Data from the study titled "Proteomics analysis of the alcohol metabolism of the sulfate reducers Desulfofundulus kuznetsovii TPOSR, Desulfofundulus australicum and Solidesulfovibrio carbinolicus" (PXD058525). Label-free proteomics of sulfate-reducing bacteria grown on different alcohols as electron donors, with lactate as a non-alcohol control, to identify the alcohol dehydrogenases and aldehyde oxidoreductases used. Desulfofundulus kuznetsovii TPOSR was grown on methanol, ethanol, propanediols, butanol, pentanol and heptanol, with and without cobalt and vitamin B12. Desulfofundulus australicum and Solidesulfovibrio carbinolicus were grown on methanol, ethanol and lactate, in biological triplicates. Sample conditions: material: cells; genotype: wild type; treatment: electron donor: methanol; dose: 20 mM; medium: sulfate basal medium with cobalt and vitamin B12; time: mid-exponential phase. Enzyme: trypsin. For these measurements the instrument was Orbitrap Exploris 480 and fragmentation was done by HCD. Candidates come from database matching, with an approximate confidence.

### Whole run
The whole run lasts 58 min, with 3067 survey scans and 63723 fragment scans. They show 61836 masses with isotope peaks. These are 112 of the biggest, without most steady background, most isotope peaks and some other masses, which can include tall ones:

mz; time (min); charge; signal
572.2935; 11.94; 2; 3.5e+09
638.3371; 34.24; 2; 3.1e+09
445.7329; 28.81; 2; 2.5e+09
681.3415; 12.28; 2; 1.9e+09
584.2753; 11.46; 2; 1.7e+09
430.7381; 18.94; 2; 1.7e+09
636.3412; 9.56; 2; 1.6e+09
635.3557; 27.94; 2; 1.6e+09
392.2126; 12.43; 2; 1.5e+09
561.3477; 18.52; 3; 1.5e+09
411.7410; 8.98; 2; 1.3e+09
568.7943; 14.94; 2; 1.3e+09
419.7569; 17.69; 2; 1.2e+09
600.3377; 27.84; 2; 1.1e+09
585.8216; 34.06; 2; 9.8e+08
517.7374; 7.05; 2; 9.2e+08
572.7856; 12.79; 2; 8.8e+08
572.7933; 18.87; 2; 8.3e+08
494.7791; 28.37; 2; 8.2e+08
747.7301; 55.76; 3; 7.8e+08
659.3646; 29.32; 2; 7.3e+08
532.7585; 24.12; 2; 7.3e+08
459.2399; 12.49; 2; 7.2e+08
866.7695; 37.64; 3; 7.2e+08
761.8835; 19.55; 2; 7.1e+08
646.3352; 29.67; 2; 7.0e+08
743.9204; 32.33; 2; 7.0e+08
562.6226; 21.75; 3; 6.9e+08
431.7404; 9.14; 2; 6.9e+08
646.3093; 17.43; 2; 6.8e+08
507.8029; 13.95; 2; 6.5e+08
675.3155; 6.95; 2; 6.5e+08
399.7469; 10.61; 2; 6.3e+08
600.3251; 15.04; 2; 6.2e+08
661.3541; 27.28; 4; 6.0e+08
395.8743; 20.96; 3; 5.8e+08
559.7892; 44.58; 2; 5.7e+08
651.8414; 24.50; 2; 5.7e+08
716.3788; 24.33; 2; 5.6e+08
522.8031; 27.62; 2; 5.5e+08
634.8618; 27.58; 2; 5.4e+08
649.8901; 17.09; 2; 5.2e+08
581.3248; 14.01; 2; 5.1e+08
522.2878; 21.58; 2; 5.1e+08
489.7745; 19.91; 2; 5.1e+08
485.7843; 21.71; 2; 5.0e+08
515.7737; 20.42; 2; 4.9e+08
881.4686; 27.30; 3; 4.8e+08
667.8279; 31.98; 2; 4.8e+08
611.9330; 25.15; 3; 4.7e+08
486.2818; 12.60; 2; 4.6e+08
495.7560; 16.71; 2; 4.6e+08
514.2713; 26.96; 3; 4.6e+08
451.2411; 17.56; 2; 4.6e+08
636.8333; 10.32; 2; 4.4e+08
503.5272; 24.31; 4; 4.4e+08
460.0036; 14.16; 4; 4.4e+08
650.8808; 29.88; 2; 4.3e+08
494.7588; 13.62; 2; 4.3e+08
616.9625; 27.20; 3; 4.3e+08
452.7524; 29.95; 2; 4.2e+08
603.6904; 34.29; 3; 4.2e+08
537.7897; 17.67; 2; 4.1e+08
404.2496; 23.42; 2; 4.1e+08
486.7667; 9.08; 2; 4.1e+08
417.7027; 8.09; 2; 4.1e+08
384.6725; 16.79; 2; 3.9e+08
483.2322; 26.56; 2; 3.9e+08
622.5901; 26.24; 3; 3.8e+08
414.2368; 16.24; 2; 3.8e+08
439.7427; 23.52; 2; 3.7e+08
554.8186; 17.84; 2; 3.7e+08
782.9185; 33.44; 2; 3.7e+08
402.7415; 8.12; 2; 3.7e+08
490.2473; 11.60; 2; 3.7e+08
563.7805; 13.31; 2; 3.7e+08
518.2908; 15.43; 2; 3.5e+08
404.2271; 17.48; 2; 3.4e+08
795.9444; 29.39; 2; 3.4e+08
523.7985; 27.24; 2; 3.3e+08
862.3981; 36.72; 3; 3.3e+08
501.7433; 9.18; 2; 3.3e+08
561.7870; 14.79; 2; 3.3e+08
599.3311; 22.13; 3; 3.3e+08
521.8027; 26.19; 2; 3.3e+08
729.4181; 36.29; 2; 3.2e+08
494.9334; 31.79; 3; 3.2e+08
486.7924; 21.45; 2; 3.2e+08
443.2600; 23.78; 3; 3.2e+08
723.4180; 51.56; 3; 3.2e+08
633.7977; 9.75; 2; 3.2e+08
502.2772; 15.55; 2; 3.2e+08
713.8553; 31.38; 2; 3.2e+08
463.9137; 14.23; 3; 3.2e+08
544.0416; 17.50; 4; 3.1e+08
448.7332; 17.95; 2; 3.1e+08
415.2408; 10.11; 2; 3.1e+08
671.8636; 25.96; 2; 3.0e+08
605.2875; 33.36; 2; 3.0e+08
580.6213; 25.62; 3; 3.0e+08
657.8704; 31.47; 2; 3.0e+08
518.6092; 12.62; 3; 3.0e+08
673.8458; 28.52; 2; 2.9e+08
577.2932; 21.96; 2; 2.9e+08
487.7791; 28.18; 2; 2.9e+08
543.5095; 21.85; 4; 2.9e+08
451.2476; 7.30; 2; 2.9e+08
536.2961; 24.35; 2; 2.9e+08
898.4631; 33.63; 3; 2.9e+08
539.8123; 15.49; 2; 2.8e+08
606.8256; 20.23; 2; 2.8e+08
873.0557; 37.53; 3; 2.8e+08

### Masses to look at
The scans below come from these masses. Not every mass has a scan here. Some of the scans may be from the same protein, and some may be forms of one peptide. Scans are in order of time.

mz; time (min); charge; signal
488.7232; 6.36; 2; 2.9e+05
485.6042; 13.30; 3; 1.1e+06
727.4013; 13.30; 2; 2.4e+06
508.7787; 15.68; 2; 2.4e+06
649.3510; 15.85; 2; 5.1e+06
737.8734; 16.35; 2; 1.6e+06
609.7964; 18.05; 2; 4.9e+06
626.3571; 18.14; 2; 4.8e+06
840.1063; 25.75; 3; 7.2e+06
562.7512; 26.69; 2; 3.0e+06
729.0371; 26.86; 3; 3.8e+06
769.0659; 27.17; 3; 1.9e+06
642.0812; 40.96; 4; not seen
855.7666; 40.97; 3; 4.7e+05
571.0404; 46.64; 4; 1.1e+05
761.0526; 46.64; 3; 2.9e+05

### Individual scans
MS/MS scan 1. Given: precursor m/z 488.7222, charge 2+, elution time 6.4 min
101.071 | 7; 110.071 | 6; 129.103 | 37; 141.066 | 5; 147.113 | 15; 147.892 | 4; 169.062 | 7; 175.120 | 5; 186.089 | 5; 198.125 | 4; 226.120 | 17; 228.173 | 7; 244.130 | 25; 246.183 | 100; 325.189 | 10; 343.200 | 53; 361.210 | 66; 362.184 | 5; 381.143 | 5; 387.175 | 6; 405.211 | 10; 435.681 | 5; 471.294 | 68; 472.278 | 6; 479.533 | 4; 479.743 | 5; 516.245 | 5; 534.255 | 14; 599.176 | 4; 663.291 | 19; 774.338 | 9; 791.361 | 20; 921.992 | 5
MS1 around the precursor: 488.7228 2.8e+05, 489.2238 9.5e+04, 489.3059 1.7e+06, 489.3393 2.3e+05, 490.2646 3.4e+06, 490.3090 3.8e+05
Sequence: ANQEETER [95%]
From: Uncharacterized protein (C3Y92_18280, A0A4P6HUC5, Solidesulfovibrio carbinolicus)
Peak labels: y1 at 175.120, y3 at 405.211, y4 at 534.255, y5 at 663.291, y6 at 791.361, b2 at 186.089, y4-H2O at 516.245, y6-NH3 at 774.338, y6-H2O(2+) at 387.175, b2-NH3 at 169.062, immonium Q at 101.071

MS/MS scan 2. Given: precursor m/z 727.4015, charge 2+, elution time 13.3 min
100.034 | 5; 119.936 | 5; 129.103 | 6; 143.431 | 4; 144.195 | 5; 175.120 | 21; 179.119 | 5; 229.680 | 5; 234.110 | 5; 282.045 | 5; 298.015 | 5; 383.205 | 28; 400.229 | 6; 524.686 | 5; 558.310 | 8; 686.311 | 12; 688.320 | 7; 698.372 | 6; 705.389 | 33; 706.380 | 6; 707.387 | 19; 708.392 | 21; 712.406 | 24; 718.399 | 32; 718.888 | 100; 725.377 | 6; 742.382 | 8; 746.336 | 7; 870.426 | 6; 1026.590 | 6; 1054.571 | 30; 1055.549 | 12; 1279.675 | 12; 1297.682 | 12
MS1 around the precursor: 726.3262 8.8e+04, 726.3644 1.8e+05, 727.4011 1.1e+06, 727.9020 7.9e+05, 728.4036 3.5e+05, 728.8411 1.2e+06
Sequence: RGSVALGAPSGTPQR [99%]
From: Uncharacterized protein (C3Y92_18280, A0A4P6HUC5, Solidesulfovibrio carbinolicus)
Peak labels: y1 at 175.120, y5 at 558.310, y7 at 742.382, y9 at 870.426, y14 at 1297.682, b4 at 400.229, b8 at 712.406, b12 at 1054.571, b14 at 1279.675, b4-NH3 at 383.205, prec-H2O(2+) at 718.399, prec-NH3(2+) at 718.888

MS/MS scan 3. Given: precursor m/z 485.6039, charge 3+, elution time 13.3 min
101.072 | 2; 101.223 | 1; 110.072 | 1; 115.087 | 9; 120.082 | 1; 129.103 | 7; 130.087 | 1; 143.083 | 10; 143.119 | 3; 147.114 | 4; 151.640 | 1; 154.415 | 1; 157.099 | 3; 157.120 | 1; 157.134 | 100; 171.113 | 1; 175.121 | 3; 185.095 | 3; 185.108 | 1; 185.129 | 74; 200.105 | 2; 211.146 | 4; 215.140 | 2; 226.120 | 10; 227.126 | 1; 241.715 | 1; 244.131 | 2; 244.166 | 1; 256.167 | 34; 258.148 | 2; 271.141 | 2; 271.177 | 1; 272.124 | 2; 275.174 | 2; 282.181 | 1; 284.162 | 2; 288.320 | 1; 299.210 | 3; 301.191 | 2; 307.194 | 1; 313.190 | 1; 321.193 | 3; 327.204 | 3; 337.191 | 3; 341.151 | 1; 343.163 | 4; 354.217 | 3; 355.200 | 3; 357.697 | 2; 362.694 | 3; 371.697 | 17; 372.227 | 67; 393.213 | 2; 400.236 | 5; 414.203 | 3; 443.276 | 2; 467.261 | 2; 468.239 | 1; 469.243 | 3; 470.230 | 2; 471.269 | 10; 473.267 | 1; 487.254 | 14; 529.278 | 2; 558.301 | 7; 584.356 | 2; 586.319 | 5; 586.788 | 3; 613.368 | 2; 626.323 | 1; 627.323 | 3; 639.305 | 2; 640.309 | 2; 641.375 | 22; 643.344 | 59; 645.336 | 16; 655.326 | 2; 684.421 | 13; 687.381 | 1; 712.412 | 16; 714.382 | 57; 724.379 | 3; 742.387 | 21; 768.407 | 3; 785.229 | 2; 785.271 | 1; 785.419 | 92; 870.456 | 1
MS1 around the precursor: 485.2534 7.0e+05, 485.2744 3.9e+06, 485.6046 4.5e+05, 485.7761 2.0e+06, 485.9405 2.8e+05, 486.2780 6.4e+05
Sequence: RGSVALGAPSGTPQR as its M+1 isotope [99%]
From: Uncharacterized protein (C3Y92_18280, A0A4P6HUC5, Solidesulfovibrio carbinolicus)
Peak labels: y1 at 175.121, y5 at 558.301, y6 at 645.336, y7 at 742.387, y7(2+) at 371.697, y9 at 870.456, b4 at 400.236, b5 at 471.269, b6 at 584.356, b7 at 641.375, b7(2+) at 321.193, b8 at 712.412, y5-NH3(2+) at 271.141, y6-H2O at 627.323, y7-H2O at 724.379, y7-H2O(2+) at 362.694, a5 at 443.276, a8 at 684.421, immonium Q at 101.072

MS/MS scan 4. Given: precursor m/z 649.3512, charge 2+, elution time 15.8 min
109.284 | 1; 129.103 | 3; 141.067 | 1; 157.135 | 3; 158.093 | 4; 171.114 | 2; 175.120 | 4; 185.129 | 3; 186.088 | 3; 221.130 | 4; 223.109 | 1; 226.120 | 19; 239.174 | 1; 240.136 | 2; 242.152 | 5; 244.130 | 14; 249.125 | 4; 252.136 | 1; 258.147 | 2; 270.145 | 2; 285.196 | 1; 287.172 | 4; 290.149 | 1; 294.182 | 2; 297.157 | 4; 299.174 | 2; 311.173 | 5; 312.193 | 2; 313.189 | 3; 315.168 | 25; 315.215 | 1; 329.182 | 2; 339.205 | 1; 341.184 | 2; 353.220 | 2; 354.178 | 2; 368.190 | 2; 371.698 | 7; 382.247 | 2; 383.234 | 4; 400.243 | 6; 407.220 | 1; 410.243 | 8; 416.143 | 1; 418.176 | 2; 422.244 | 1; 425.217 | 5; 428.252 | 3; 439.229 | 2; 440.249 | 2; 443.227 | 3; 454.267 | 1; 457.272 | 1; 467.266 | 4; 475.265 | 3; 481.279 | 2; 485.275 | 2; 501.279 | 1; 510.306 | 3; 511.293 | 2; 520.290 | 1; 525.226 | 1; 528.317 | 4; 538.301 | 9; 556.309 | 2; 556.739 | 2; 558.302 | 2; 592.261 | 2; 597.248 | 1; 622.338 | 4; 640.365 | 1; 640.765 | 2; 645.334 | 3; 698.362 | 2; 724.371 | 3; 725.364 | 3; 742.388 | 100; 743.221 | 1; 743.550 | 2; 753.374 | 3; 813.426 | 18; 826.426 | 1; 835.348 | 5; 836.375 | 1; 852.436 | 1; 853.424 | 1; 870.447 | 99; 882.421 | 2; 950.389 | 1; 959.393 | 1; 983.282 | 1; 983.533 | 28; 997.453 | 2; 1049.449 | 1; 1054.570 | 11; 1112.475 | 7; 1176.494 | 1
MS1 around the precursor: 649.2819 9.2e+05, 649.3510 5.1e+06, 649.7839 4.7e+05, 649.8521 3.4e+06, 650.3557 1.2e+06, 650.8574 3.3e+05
Compared with scan 2, this peptide measures about 156.10 Da lighter. The peaks in common include that scan's y1, y5 and y7. Shifted by that mass: that scan's b4 to 244.130 (b3 here), b8 to 556.309 (b7 here).
Sequence: GSVALGAPSGTPQR [99%]
From: Uncharacterized protein (C3Y92_18280, A0A4P6HUC5, Solidesulfovibrio carbinolicus)
Peak labels: y1 at 175.120, y4 at 501.279, y5 at 558.302, y6 at 645.334, y7 at 742.388, y7(2+) at 371.698, y8 at 813.426, y8(2+) at 407.220, y9 at 870.447, y10 at 983.533, y11 at 1054.570, b3 at 244.130, b4 at 315.168, b5 at 428.252, b6 at 485.275, b7 at 556.309, y1-NH3 at 158.093, y7-H2O at 724.371, y7-NH3 at 725.364, y9-H2O at 852.436, y9-NH3 at 853.424, b3-H2O at 226.120, b4-H2O at 297.157, b5-H2O at 410.243, b6-H2O at 467.266, b7-H2O at 538.301, a4 at 287.172, a7 at 528.317, int. AL-CO at 157.135, int. VA at 171.114, int. AL at 185.129, int. SVA-H2O at 240.136, int. ALG at 242.152, int. SVA at 258.147, int. ALGA at 313.189, int. LGAP at 339.205

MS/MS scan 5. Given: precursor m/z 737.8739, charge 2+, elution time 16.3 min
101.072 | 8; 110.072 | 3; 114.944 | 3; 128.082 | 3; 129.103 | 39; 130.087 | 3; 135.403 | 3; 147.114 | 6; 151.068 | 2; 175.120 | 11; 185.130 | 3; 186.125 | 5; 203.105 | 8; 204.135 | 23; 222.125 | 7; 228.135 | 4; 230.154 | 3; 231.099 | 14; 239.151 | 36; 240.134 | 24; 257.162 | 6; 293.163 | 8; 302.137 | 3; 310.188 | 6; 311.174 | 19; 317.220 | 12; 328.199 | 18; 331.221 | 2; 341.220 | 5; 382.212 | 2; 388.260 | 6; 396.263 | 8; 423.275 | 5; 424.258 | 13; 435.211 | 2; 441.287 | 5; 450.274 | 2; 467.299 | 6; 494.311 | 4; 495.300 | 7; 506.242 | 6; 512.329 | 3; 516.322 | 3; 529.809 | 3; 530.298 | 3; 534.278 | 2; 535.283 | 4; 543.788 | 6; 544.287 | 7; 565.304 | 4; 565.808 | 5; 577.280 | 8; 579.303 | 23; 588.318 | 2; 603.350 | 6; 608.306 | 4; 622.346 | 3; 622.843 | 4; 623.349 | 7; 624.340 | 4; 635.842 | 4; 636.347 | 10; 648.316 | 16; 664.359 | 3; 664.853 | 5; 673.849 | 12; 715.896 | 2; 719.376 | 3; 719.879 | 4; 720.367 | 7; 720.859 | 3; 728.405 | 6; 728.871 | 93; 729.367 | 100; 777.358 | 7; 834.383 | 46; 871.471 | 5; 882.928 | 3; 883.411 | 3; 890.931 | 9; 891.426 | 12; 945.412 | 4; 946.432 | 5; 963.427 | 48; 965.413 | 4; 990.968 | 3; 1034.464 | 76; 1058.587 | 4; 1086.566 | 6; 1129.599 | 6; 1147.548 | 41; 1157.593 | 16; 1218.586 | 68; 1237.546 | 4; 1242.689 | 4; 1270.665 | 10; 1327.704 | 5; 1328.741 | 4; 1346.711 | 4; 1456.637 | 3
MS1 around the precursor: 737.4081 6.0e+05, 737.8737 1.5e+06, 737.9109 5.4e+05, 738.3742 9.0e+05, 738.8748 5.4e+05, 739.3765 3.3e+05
Sequence: QKALAEGEAAAMER [99%]
From: Uncharacterized protein (C3Y92_18280, A0A4P6HUC5, Solidesulfovibrio carbinolicus)
Peak labels: y1 at 175.120, y4 at 506.242, y5 at 577.280, y6 at 648.316, y7 at 777.358, y8 at 834.383, y9 at 963.427, y10 at 1034.464, y11 at 1147.548, y12 at 1218.586, y13(2+) at 673.849, b2 at 257.162, b3 at 328.199, b4 at 441.287, y9-H2O at 945.412, b2-H2O at 239.151, b2-NH3 at 240.134, b3-H2O at 310.188, b3-NH3 at 311.174, b4-H2O at 423.275, b4-NH3 at 424.258, b5-H2O at 494.311, b5-NH3 at 495.300, b6-H2O at 623.349, b6-NH3 at 624.340, a1 at 101.072, prec-H2O(2+) at 728.871, prec-NH3(2+) at 729.367, int. AL at 185.130
Probably co-isolated: TKADRDALSQALGK, 2+, precursor 737.41. Ions: y1 at 147.114, y2 at 204.135, b2 at 230.154, y3 at 317.220, y4 at 388.260, y6 at 603.350, b8 at 871.471, b10 at 1086.566, b11 at 1157.593, b13 at 1327.704

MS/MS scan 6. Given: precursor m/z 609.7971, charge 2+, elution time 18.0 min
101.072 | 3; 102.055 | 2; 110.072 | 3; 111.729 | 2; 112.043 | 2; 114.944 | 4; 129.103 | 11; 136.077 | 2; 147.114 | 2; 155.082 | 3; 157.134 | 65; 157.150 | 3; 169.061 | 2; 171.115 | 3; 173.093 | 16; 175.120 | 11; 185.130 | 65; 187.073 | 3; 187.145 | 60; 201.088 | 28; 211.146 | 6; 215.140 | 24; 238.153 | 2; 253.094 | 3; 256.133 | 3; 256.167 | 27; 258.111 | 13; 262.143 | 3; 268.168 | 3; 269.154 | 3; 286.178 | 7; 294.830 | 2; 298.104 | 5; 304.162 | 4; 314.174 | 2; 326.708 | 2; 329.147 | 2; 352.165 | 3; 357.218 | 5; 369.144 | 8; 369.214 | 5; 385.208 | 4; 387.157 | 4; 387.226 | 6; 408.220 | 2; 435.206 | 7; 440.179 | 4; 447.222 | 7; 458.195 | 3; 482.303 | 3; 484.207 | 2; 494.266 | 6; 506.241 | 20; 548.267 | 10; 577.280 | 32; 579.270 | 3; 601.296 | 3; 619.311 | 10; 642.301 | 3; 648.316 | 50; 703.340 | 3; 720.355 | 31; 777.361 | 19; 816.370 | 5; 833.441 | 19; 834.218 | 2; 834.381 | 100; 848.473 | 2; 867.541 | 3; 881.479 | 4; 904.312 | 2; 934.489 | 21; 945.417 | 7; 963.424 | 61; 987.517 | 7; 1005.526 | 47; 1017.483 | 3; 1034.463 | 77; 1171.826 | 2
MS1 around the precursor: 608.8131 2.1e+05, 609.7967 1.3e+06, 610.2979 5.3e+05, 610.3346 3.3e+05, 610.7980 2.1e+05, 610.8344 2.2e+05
Compared with scan 5, this peptide measures about 256.15 Da lighter. The peaks in common include that scan's y1, y4, y5, y6, y7, y8, y9 and y10. Shifted by that mass: that scan's b4 to 185.130 (b2 here).
Sequence: ALAEGEAAAMER [99%]
From: Uncharacterized protein (C3Y92_18280, A0A4P6HUC5, Solidesulfovibrio carbinolicus)
Peak labels: y1 at 175.120, y2 at 304.162, y3 at 435.206, y4 at 506.241, y5 at 577.280, y6 at 648.316, y7 at 777.361, y8 at 834.381, y9 at 963.424, y10 at 1034.463, b2 at 185.130, b3 at 256.167, b4 at 385.208, y8-H2O at 816.370, y9-H2O at 945.417, b3-H2O at 238.153, a2 at 157.134, a4 at 357.218, int. EG-H2O at 169.061, int. AE-CO at 173.093, int. EG at 187.073, int. AE at 201.088, int. AEG at 258.111, int. LAE at 314.174, int. GEAA at 329.147, immonium E at 102.055
Probably co-isolated: TLATLTATGQDK, 2+, precursor 610.33. Ions: y1 at 147.114, b2 at 215.140, y2 at 262.143, b3 at 286.178, b4 at 387.226, y4 at 447.222, y5 at 548.267, y6 at 619.311, y7 at 720.355, y8 at 833.441, y9 at 934.489, y10 at 1005.526

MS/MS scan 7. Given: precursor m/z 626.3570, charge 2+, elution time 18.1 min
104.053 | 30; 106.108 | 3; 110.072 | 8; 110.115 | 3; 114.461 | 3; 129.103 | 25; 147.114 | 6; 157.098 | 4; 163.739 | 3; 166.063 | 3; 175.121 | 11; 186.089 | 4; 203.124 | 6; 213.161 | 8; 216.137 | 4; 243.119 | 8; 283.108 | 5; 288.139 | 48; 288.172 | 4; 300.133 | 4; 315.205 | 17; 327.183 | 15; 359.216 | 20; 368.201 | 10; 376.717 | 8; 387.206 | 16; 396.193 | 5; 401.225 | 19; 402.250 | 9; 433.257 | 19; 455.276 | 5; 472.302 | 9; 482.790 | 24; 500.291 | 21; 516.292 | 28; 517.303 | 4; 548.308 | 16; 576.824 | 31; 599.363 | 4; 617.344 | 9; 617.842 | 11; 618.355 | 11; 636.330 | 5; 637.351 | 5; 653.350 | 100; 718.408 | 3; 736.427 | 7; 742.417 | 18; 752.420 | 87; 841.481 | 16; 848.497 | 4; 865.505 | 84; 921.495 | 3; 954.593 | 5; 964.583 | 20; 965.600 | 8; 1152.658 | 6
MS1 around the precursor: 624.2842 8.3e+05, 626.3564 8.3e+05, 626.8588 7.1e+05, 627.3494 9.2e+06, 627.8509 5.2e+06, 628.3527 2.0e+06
Sequence: VGMVLVHNGVAR [99%]
From: Molybdopterin synthase catalytic subunit (C3Y92_06845, A0A4P6HIR8, Solidesulfovibrio carbinolicus)
Peak labels: y1 at 175.121, y4 at 402.250, y5 at 516.292, y6 at 653.350, y6(2+) at 327.183, y7 at 752.420, y7(2+) at 376.717, y8 at 865.505, y8(2+) at 433.257, y9 at 964.583, y9(2+) at 482.790, y10(2+) at 548.308, y11(2+) at 576.824, b2 at 157.098, b3 at 288.139, b4 at 387.206, b5 at 500.291, b6 at 599.363, b7 at 736.427, y6-NH3 at 636.330, y7-NH3(2+) at 368.201, b7-H2O at 718.408, a2 at 129.103, a4 at 359.216, a5 at 472.302, prec-H2O(2+) at 617.344, prec-NH3(2+) at 617.842, int. VL at 213.161, int. GMVL at 401.225, immonium M at 104.053, immonium H at 110.072
Probably co-isolated: QGNIVAEVQPAK, 2+, precursor 627.35. Ions: y1 at 147.114, b2 at 186.089, b3 at 300.133, y3 at 315.205, y7 at 742.417, y8 at 841.481

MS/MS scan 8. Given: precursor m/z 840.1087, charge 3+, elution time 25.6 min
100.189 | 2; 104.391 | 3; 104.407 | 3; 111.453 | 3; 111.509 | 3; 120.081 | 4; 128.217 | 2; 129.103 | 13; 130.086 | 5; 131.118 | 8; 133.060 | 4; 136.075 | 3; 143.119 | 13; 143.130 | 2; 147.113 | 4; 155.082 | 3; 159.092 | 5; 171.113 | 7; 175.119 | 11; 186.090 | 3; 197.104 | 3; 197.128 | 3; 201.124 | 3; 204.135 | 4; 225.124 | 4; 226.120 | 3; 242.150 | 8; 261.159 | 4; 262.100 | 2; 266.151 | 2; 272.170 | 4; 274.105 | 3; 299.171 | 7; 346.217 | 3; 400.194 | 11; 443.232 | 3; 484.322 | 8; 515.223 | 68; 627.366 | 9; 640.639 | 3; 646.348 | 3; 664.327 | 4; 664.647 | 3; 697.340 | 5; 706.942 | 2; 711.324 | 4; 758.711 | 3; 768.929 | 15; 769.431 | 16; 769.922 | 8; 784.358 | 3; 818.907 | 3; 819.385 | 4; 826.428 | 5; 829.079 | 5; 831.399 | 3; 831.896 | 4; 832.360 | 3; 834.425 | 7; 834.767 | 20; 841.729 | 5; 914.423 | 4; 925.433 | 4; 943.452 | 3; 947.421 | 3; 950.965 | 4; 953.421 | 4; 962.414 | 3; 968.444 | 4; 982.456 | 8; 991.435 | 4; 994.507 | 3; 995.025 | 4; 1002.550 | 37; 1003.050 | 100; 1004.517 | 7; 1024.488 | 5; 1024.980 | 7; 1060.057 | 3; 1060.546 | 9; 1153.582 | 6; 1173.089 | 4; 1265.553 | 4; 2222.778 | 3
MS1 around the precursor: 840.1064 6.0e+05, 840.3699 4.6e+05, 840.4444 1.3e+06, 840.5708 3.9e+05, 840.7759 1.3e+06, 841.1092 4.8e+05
Sequence: GRADDPQLEAPDRFGGVHAVLAAR [60%]
From: Uncharacterized protein (C3Y92_18280, A0A4P6HUC5, Solidesulfovibrio carbinolicus), if the peptide is right
Peak labels: y1 at 175.119, y12(2+) at 627.366, y15(2+) at 768.929, y19(2+) at 1002.550, y20(2+) at 1060.057, b4 at 400.194, b5 at 515.223, b9 at 982.456, b12 at 1265.553, b2-NH3 at 197.104, b18-H2O(2+) at 950.965, prec-NH3(3+) at 834.425, immonium F at 120.081, y15(2+) 13C at 769.431

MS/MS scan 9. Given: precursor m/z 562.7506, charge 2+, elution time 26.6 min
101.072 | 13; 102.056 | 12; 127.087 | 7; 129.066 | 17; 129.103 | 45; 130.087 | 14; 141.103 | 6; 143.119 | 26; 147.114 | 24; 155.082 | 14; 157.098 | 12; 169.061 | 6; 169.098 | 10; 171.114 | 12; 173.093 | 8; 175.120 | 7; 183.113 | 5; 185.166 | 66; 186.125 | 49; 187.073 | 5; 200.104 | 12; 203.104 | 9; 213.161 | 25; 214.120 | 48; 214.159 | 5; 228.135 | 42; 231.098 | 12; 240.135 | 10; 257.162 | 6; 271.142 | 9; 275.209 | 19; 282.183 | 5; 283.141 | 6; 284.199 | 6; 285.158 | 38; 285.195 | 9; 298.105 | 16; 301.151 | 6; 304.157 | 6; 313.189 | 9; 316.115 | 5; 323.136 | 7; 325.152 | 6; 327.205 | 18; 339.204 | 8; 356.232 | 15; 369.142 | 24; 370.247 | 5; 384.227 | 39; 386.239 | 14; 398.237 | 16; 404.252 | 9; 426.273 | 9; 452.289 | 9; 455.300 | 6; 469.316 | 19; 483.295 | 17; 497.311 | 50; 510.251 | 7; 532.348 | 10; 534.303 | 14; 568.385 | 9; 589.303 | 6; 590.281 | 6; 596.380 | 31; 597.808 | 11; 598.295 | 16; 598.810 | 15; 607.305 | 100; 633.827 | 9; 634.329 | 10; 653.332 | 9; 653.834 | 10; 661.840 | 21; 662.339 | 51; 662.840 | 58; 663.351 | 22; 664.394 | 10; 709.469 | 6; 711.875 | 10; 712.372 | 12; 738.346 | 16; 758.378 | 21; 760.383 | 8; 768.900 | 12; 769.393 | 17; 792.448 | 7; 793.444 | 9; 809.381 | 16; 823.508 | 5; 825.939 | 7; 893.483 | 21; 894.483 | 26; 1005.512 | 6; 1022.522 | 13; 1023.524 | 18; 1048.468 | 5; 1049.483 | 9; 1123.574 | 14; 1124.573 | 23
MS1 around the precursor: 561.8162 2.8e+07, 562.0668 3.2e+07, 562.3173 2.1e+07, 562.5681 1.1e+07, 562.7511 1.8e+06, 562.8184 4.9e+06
Sequence: EGEAMPGMFR [90%]
From: Molybdopterin synthase catalytic subunit (C3Y92_06845, A0A4P6HIR8, Solidesulfovibrio carbinolicus)
Peak labels: y1 at 175.120, y4 at 510.251, y5 at 607.305, y5(2+) at 304.157, y6 at 738.346, y7 at 809.381, b2 at 187.073, b3 at 316.115, y5-NH3 at 590.281, b2-H2O at 169.061, b3-H2O at 298.105, b4-H2O at 369.142, a1 at 102.056
Probably co-isolated: IVGGVAVINVGAATETEMKEKK, 4+, precursor 561.82. Ions: y1 at 147.114, b2 at 213.161, y2 at 275.209, b4 at 327.205, y3 at 404.252, b5 at 426.273, b6 at 497.311, y4 at 532.348, b7 at 596.380, b8 at 709.469, b9 at 823.508, y7 at 893.483, y8 at 1022.522, y9 at 1123.574

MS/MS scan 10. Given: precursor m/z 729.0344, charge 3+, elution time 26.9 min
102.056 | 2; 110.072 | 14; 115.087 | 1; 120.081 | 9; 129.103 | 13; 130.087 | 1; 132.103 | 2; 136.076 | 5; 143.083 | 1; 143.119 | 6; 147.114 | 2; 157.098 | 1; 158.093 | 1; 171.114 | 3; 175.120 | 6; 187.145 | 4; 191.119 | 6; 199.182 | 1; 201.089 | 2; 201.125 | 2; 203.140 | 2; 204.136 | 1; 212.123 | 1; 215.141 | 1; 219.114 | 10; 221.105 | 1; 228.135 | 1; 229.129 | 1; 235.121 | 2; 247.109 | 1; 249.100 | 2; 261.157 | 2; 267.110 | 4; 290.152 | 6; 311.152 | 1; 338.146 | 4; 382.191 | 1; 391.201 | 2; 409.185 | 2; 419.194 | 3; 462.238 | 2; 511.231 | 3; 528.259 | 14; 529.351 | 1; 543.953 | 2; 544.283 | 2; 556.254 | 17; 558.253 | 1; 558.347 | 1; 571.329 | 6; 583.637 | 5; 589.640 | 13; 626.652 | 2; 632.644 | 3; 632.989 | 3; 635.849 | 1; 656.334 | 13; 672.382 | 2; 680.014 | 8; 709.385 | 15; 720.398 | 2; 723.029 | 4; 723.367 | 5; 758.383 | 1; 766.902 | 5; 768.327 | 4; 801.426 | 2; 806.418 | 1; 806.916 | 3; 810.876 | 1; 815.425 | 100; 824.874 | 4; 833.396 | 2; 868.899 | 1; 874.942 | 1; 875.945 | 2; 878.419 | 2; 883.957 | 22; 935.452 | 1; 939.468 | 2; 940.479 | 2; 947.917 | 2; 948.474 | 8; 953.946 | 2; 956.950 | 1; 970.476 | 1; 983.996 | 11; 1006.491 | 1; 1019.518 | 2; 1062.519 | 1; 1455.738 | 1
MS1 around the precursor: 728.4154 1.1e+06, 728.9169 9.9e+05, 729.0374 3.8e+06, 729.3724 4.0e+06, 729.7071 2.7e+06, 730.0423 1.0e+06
Sequence: FAAEHPDFEALRENGALAAR [99%]
From: Uncharacterized protein (C3Y92_18280, A0A4P6HUC5, Solidesulfovibrio carbinolicus)
Peak labels: y1 at 175.120, y7 at 672.382, y8 at 801.426, y11(2+) at 571.329, y12(2+) at 635.849, y13(2+) at 709.385, y14(2+) at 766.902, y15(2+) at 815.425, y16(2+) at 883.957, y17(2+) at 948.474, y18(2+) at 983.996, y18(3+) at 656.334, y19(2+) at 1019.518, y19(3+) at 680.014, b2 at 219.114, b3 at 290.152, b4 at 419.194, b5 at 556.254, b16(2+) at 878.419, b18(2+) at 970.476, y1-NH3 at 158.093, y2-NH3 at 229.129, y14-NH3(2+) at 758.383, y15-H2O(2+) at 806.418, y15-NH3(2+) at 806.916, y16-H2O(2+) at 874.942, y17-H2O(2+) at 939.468, a2 at 191.119, a4 at 391.201, a5 at 528.259, prec-H2O(3+) at 723.029, prec-NH3(3+) at 723.367, int. AA-CO at 115.087, int. AA at 143.083, int. AE at 201.089, int. HP at 235.121, int. EH-H2O at 249.100, int. EH at 267.110, int. AEH at 338.146, int. AAEH at 409.185, immonium E at 102.056, immonium H at 110.072, immonium F at 120.081

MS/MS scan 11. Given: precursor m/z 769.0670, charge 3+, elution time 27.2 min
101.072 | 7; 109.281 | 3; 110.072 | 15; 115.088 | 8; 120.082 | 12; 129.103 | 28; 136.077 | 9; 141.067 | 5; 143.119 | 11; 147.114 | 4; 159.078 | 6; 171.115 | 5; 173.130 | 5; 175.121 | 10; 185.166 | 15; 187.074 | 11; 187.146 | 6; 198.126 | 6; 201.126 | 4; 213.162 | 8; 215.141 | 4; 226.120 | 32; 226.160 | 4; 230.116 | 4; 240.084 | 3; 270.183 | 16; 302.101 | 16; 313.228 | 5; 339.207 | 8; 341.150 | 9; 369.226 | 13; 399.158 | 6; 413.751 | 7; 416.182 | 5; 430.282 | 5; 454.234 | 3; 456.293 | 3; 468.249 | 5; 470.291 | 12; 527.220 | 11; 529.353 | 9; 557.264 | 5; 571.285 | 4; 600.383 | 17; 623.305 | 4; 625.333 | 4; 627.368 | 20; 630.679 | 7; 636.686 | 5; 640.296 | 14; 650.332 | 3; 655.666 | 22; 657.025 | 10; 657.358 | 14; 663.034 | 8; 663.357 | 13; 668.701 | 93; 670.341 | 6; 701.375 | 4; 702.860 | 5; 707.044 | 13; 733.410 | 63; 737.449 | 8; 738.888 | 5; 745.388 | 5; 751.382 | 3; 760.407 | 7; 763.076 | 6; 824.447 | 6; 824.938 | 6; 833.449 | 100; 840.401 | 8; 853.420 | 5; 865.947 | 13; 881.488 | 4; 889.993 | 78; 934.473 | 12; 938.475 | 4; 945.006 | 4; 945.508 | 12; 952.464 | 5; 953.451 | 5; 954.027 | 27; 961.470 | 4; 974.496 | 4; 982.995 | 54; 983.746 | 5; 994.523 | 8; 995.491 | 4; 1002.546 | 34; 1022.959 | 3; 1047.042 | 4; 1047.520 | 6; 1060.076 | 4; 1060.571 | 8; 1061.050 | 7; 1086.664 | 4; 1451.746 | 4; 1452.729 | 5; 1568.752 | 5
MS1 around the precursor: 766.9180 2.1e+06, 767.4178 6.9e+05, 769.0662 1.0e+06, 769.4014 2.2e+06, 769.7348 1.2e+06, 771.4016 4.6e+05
Sequence: ADDPQLEAPDRFGGVHAVLAAR [99%]
From: Uncharacterized protein (C3Y92_18280, A0A4P6HUC5, Solidesulfovibrio carbinolicus)
Peak labels: y1 at 175.121, y4 at 430.282, y5 at 529.353, y6 at 600.383, y7 at 737.449, y7(2+) at 369.226, y12(2+) at 627.368, y14(2+) at 733.410, y16(2+) at 833.449, y17(2+) at 889.993, y18(2+) at 954.027, y19(2+) at 1002.546, y19(3+) at 668.701, y20(2+) at 1060.076, y20(3+) at 707.044, y21(3+) at 745.388, b2 at 187.074, b3 at 302.101, b4 at 399.158, b5 at 527.220, b6 at 640.296, b15 at 1568.752, b16(2+) at 853.420, b18(2+) at 938.475, y15-NH3(2+) at 760.407, y16-H2O(2+) at 824.447, y16-NH3(2+) at 824.938, y17-NH3(2+) at 881.488, y18-H2O(2+) at 945.006, y18-NH3(2+) at 945.508, a2 at 159.078, prec-H2O(3+) at 763.076, int. AV-CO at 143.119, int. AV at 171.115, int. VL-CO at 185.166, int. PQ-CO at 198.126, int. VL at 213.162, int. PQ at 226.120, int. PQL at 339.207, int. DPQ at 341.150, int. DPQL at 454.234, int. PQLE at 468.249, immonium Q at 101.072, immonium H at 110.072, immonium F at 120.082, y20(2+) 13C at 1060.571

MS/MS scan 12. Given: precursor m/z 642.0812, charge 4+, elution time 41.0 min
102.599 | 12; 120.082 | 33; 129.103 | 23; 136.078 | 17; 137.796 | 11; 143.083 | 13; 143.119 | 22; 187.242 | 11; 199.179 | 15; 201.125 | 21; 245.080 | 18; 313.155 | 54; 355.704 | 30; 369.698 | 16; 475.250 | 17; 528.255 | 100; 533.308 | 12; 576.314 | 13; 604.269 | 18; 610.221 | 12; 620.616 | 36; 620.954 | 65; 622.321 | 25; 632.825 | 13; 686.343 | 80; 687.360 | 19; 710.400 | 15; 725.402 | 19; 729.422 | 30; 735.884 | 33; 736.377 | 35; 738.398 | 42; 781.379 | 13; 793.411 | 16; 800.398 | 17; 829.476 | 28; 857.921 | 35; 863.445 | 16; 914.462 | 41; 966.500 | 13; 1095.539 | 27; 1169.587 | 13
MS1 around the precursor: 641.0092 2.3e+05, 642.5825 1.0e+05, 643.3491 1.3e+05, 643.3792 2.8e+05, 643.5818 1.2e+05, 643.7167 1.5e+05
Sequence: QRENPLLDEVGAYFAHHLAEAGK [90%]
From: Uncharacterized protein (C3Y92_18280, A0A4P6HUC5, Solidesulfovibrio carbinolicus)
Peak labels: y5 at 475.250, y7 at 725.402, y11(2+) at 622.321, y13(2+) at 686.343, y14(2+) at 735.884, y15(2+) at 800.398, y16(2+) at 857.921, y17(2+) at 914.462, b4 at 528.255, b5(2+) at 313.155, b6 at 738.398, b6(2+) at 369.698, b8 at 966.500, b9 at 1095.539, y1-H2O at 129.103, a6 at 710.400, immonium F at 120.082, immonium Y at 136.078

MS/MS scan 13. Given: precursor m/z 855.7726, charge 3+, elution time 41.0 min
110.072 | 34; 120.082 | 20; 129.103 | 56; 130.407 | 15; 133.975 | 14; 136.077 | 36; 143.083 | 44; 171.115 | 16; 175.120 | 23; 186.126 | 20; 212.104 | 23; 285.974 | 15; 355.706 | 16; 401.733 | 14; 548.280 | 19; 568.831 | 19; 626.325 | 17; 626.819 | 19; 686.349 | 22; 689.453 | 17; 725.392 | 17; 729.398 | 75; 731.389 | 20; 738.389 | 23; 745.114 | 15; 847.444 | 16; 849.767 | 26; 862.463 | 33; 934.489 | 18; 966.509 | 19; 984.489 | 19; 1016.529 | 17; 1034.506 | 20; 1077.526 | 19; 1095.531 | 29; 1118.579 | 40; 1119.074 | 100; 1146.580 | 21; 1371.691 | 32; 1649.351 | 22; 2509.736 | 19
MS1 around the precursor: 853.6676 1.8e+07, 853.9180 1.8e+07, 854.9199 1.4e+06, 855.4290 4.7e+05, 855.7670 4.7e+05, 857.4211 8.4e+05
The same neutral mass as scan 12, at another charge and at about the same time. Recurring here: scan 12's b6, b8 and y13(2+).
Sequence: QRENPLLDEVGAYFAHHLAEAGK [90%]
From: Uncharacterized protein (C3Y92_18280, A0A4P6HUC5, Solidesulfovibrio carbinolicus)
Peak labels: y8 at 862.463, y13 at 1371.691, y13(2+) at 686.349, b6 at 738.389, b8 at 966.509, b9(2+) at 548.280, b11(2+) at 626.325, y1-H2O at 129.103, y2-H2O at 186.126, prec-H2O(3+) at 849.767, immonium H at 110.072, immonium F at 120.082, immonium Y at 136.077

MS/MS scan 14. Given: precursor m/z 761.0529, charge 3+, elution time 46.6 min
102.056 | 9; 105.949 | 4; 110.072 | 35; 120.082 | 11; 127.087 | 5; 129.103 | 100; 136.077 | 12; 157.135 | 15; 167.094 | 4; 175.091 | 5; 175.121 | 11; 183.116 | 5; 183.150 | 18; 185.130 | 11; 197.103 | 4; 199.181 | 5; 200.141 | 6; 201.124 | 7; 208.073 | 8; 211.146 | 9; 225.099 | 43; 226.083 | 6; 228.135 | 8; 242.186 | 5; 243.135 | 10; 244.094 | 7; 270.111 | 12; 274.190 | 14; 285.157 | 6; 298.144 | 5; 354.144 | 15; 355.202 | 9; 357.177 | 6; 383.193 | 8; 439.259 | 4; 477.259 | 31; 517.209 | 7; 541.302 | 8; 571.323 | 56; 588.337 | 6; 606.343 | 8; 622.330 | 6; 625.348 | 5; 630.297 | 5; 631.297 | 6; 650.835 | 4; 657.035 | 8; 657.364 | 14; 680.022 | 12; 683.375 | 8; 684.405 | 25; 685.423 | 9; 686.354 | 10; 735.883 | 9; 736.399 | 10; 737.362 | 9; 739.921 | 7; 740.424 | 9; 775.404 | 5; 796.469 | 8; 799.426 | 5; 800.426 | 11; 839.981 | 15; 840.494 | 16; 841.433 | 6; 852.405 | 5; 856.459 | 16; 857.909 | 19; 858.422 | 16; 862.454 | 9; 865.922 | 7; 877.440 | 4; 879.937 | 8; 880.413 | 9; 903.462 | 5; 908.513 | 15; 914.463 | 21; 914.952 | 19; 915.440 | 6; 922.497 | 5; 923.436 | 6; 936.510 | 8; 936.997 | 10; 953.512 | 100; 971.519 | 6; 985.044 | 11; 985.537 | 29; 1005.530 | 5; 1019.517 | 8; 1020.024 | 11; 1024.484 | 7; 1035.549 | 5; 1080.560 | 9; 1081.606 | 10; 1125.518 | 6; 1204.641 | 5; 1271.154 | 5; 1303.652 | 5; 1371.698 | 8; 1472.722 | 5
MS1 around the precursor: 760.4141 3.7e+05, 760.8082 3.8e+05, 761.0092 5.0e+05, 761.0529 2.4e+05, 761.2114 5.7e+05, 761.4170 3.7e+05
Relative to scan 12, this peptide measures about 284.16 Da lighter. Recurring here: scan 12's y13(2+), y14(2+), y16(2+) and y17(2+). Moved by the same mass: that scan's b4 to 244.094 (b2 here).
Sequence: ENPLLDEVGAYFAHHLAEAGK [90%]
From: Uncharacterized protein (C3Y92_18280, A0A4P6HUC5, Solidesulfovibrio carbinolicus)
Peak labels: y6 at 588.337, y8 at 862.454, y10 at 1080.560, y13 at 1371.698, y13(2+) at 686.354, y14(2+) at 735.883, y16(2+) at 857.909, y17(2+) at 914.463, y19(2+) at 1019.517, y19(3+) at 680.022, b2 at 244.094, y1-H2O at 129.103, b2-H2O at 226.083, a1 at 102.056, immonium H at 110.072, immonium F at 120.082, immonium Y at 136.077, y19(2+) 13C at 1020.024

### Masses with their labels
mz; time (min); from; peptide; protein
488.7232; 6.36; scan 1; ANQEETER; Uncharacterized protein (A0A4P6HUC5)
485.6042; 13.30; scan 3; RGSVALGAPSGTPQR as its M+1 isotope; Uncharacterized protein (A0A4P6HUC5)
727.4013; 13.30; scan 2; RGSVALGAPSGTPQR; Uncharacterized protein (A0A4P6HUC5)
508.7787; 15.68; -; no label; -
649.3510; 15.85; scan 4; GSVALGAPSGTPQR; Uncharacterized protein (A0A4P6HUC5)
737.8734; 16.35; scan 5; QKALAEGEAAAMER; Uncharacterized protein (A0A4P6HUC5)
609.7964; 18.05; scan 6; ALAEGEAAAMER; Uncharacterized protein (A0A4P6HUC5)
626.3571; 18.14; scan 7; VGMVLVHNGVAR; Molybdopterin synthase catalytic subunit (A0A4P6HIR8)
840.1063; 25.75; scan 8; GRADDPQLEAPDRFGGVHAVLAAR (uncertain); Uncharacterized protein (A0A4P6HUC5), if the peptide is right
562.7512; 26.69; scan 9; EGEAMPGMFR; Molybdopterin synthase catalytic subunit (A0A4P6HIR8)
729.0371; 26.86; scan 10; FAAEHPDFEALRENGALAAR; Uncharacterized protein (A0A4P6HUC5)
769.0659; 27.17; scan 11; ADDPQLEAPDRFGGVHAVLAAR; Uncharacterized protein (A0A4P6HUC5)
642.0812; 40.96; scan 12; QRENPLLDEVGAYFAHHLAEAGK; Uncharacterized protein (A0A4P6HUC5)
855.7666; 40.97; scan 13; QRENPLLDEVGAYFAHHLAEAGK; Uncharacterized protein (A0A4P6HUC5)
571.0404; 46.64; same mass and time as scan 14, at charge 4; ENPLLDEVGAYFAHHLAEAGK; Uncharacterized protein (A0A4P6HUC5)
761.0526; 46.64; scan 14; ENPLLDEVGAYFAHHLAEAGK; Uncharacterized protein (A0A4P6HUC5)

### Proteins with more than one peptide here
- Scans 1, 2, 3, 4, 5, 6, 10, 11, 12, 13 and 14: 9 peptides of Uncharacterized protein (C3Y92_18280, A0A4P6HUC5, Solidesulfovibrio carbinolicus). These scans cover residues 72-122, 125-138, 143-157 and 160-181 of its 191 residues. Scan 8 may belong here too.
- Scans 7 and 9: 2 peptides of Molybdopterin synthase catalytic subunit (C3Y92_06845, A0A4P6HIR8, Solidesulfovibrio carbinolicus). These scans cover residues 20-31 and 58-67 of its 120 residues.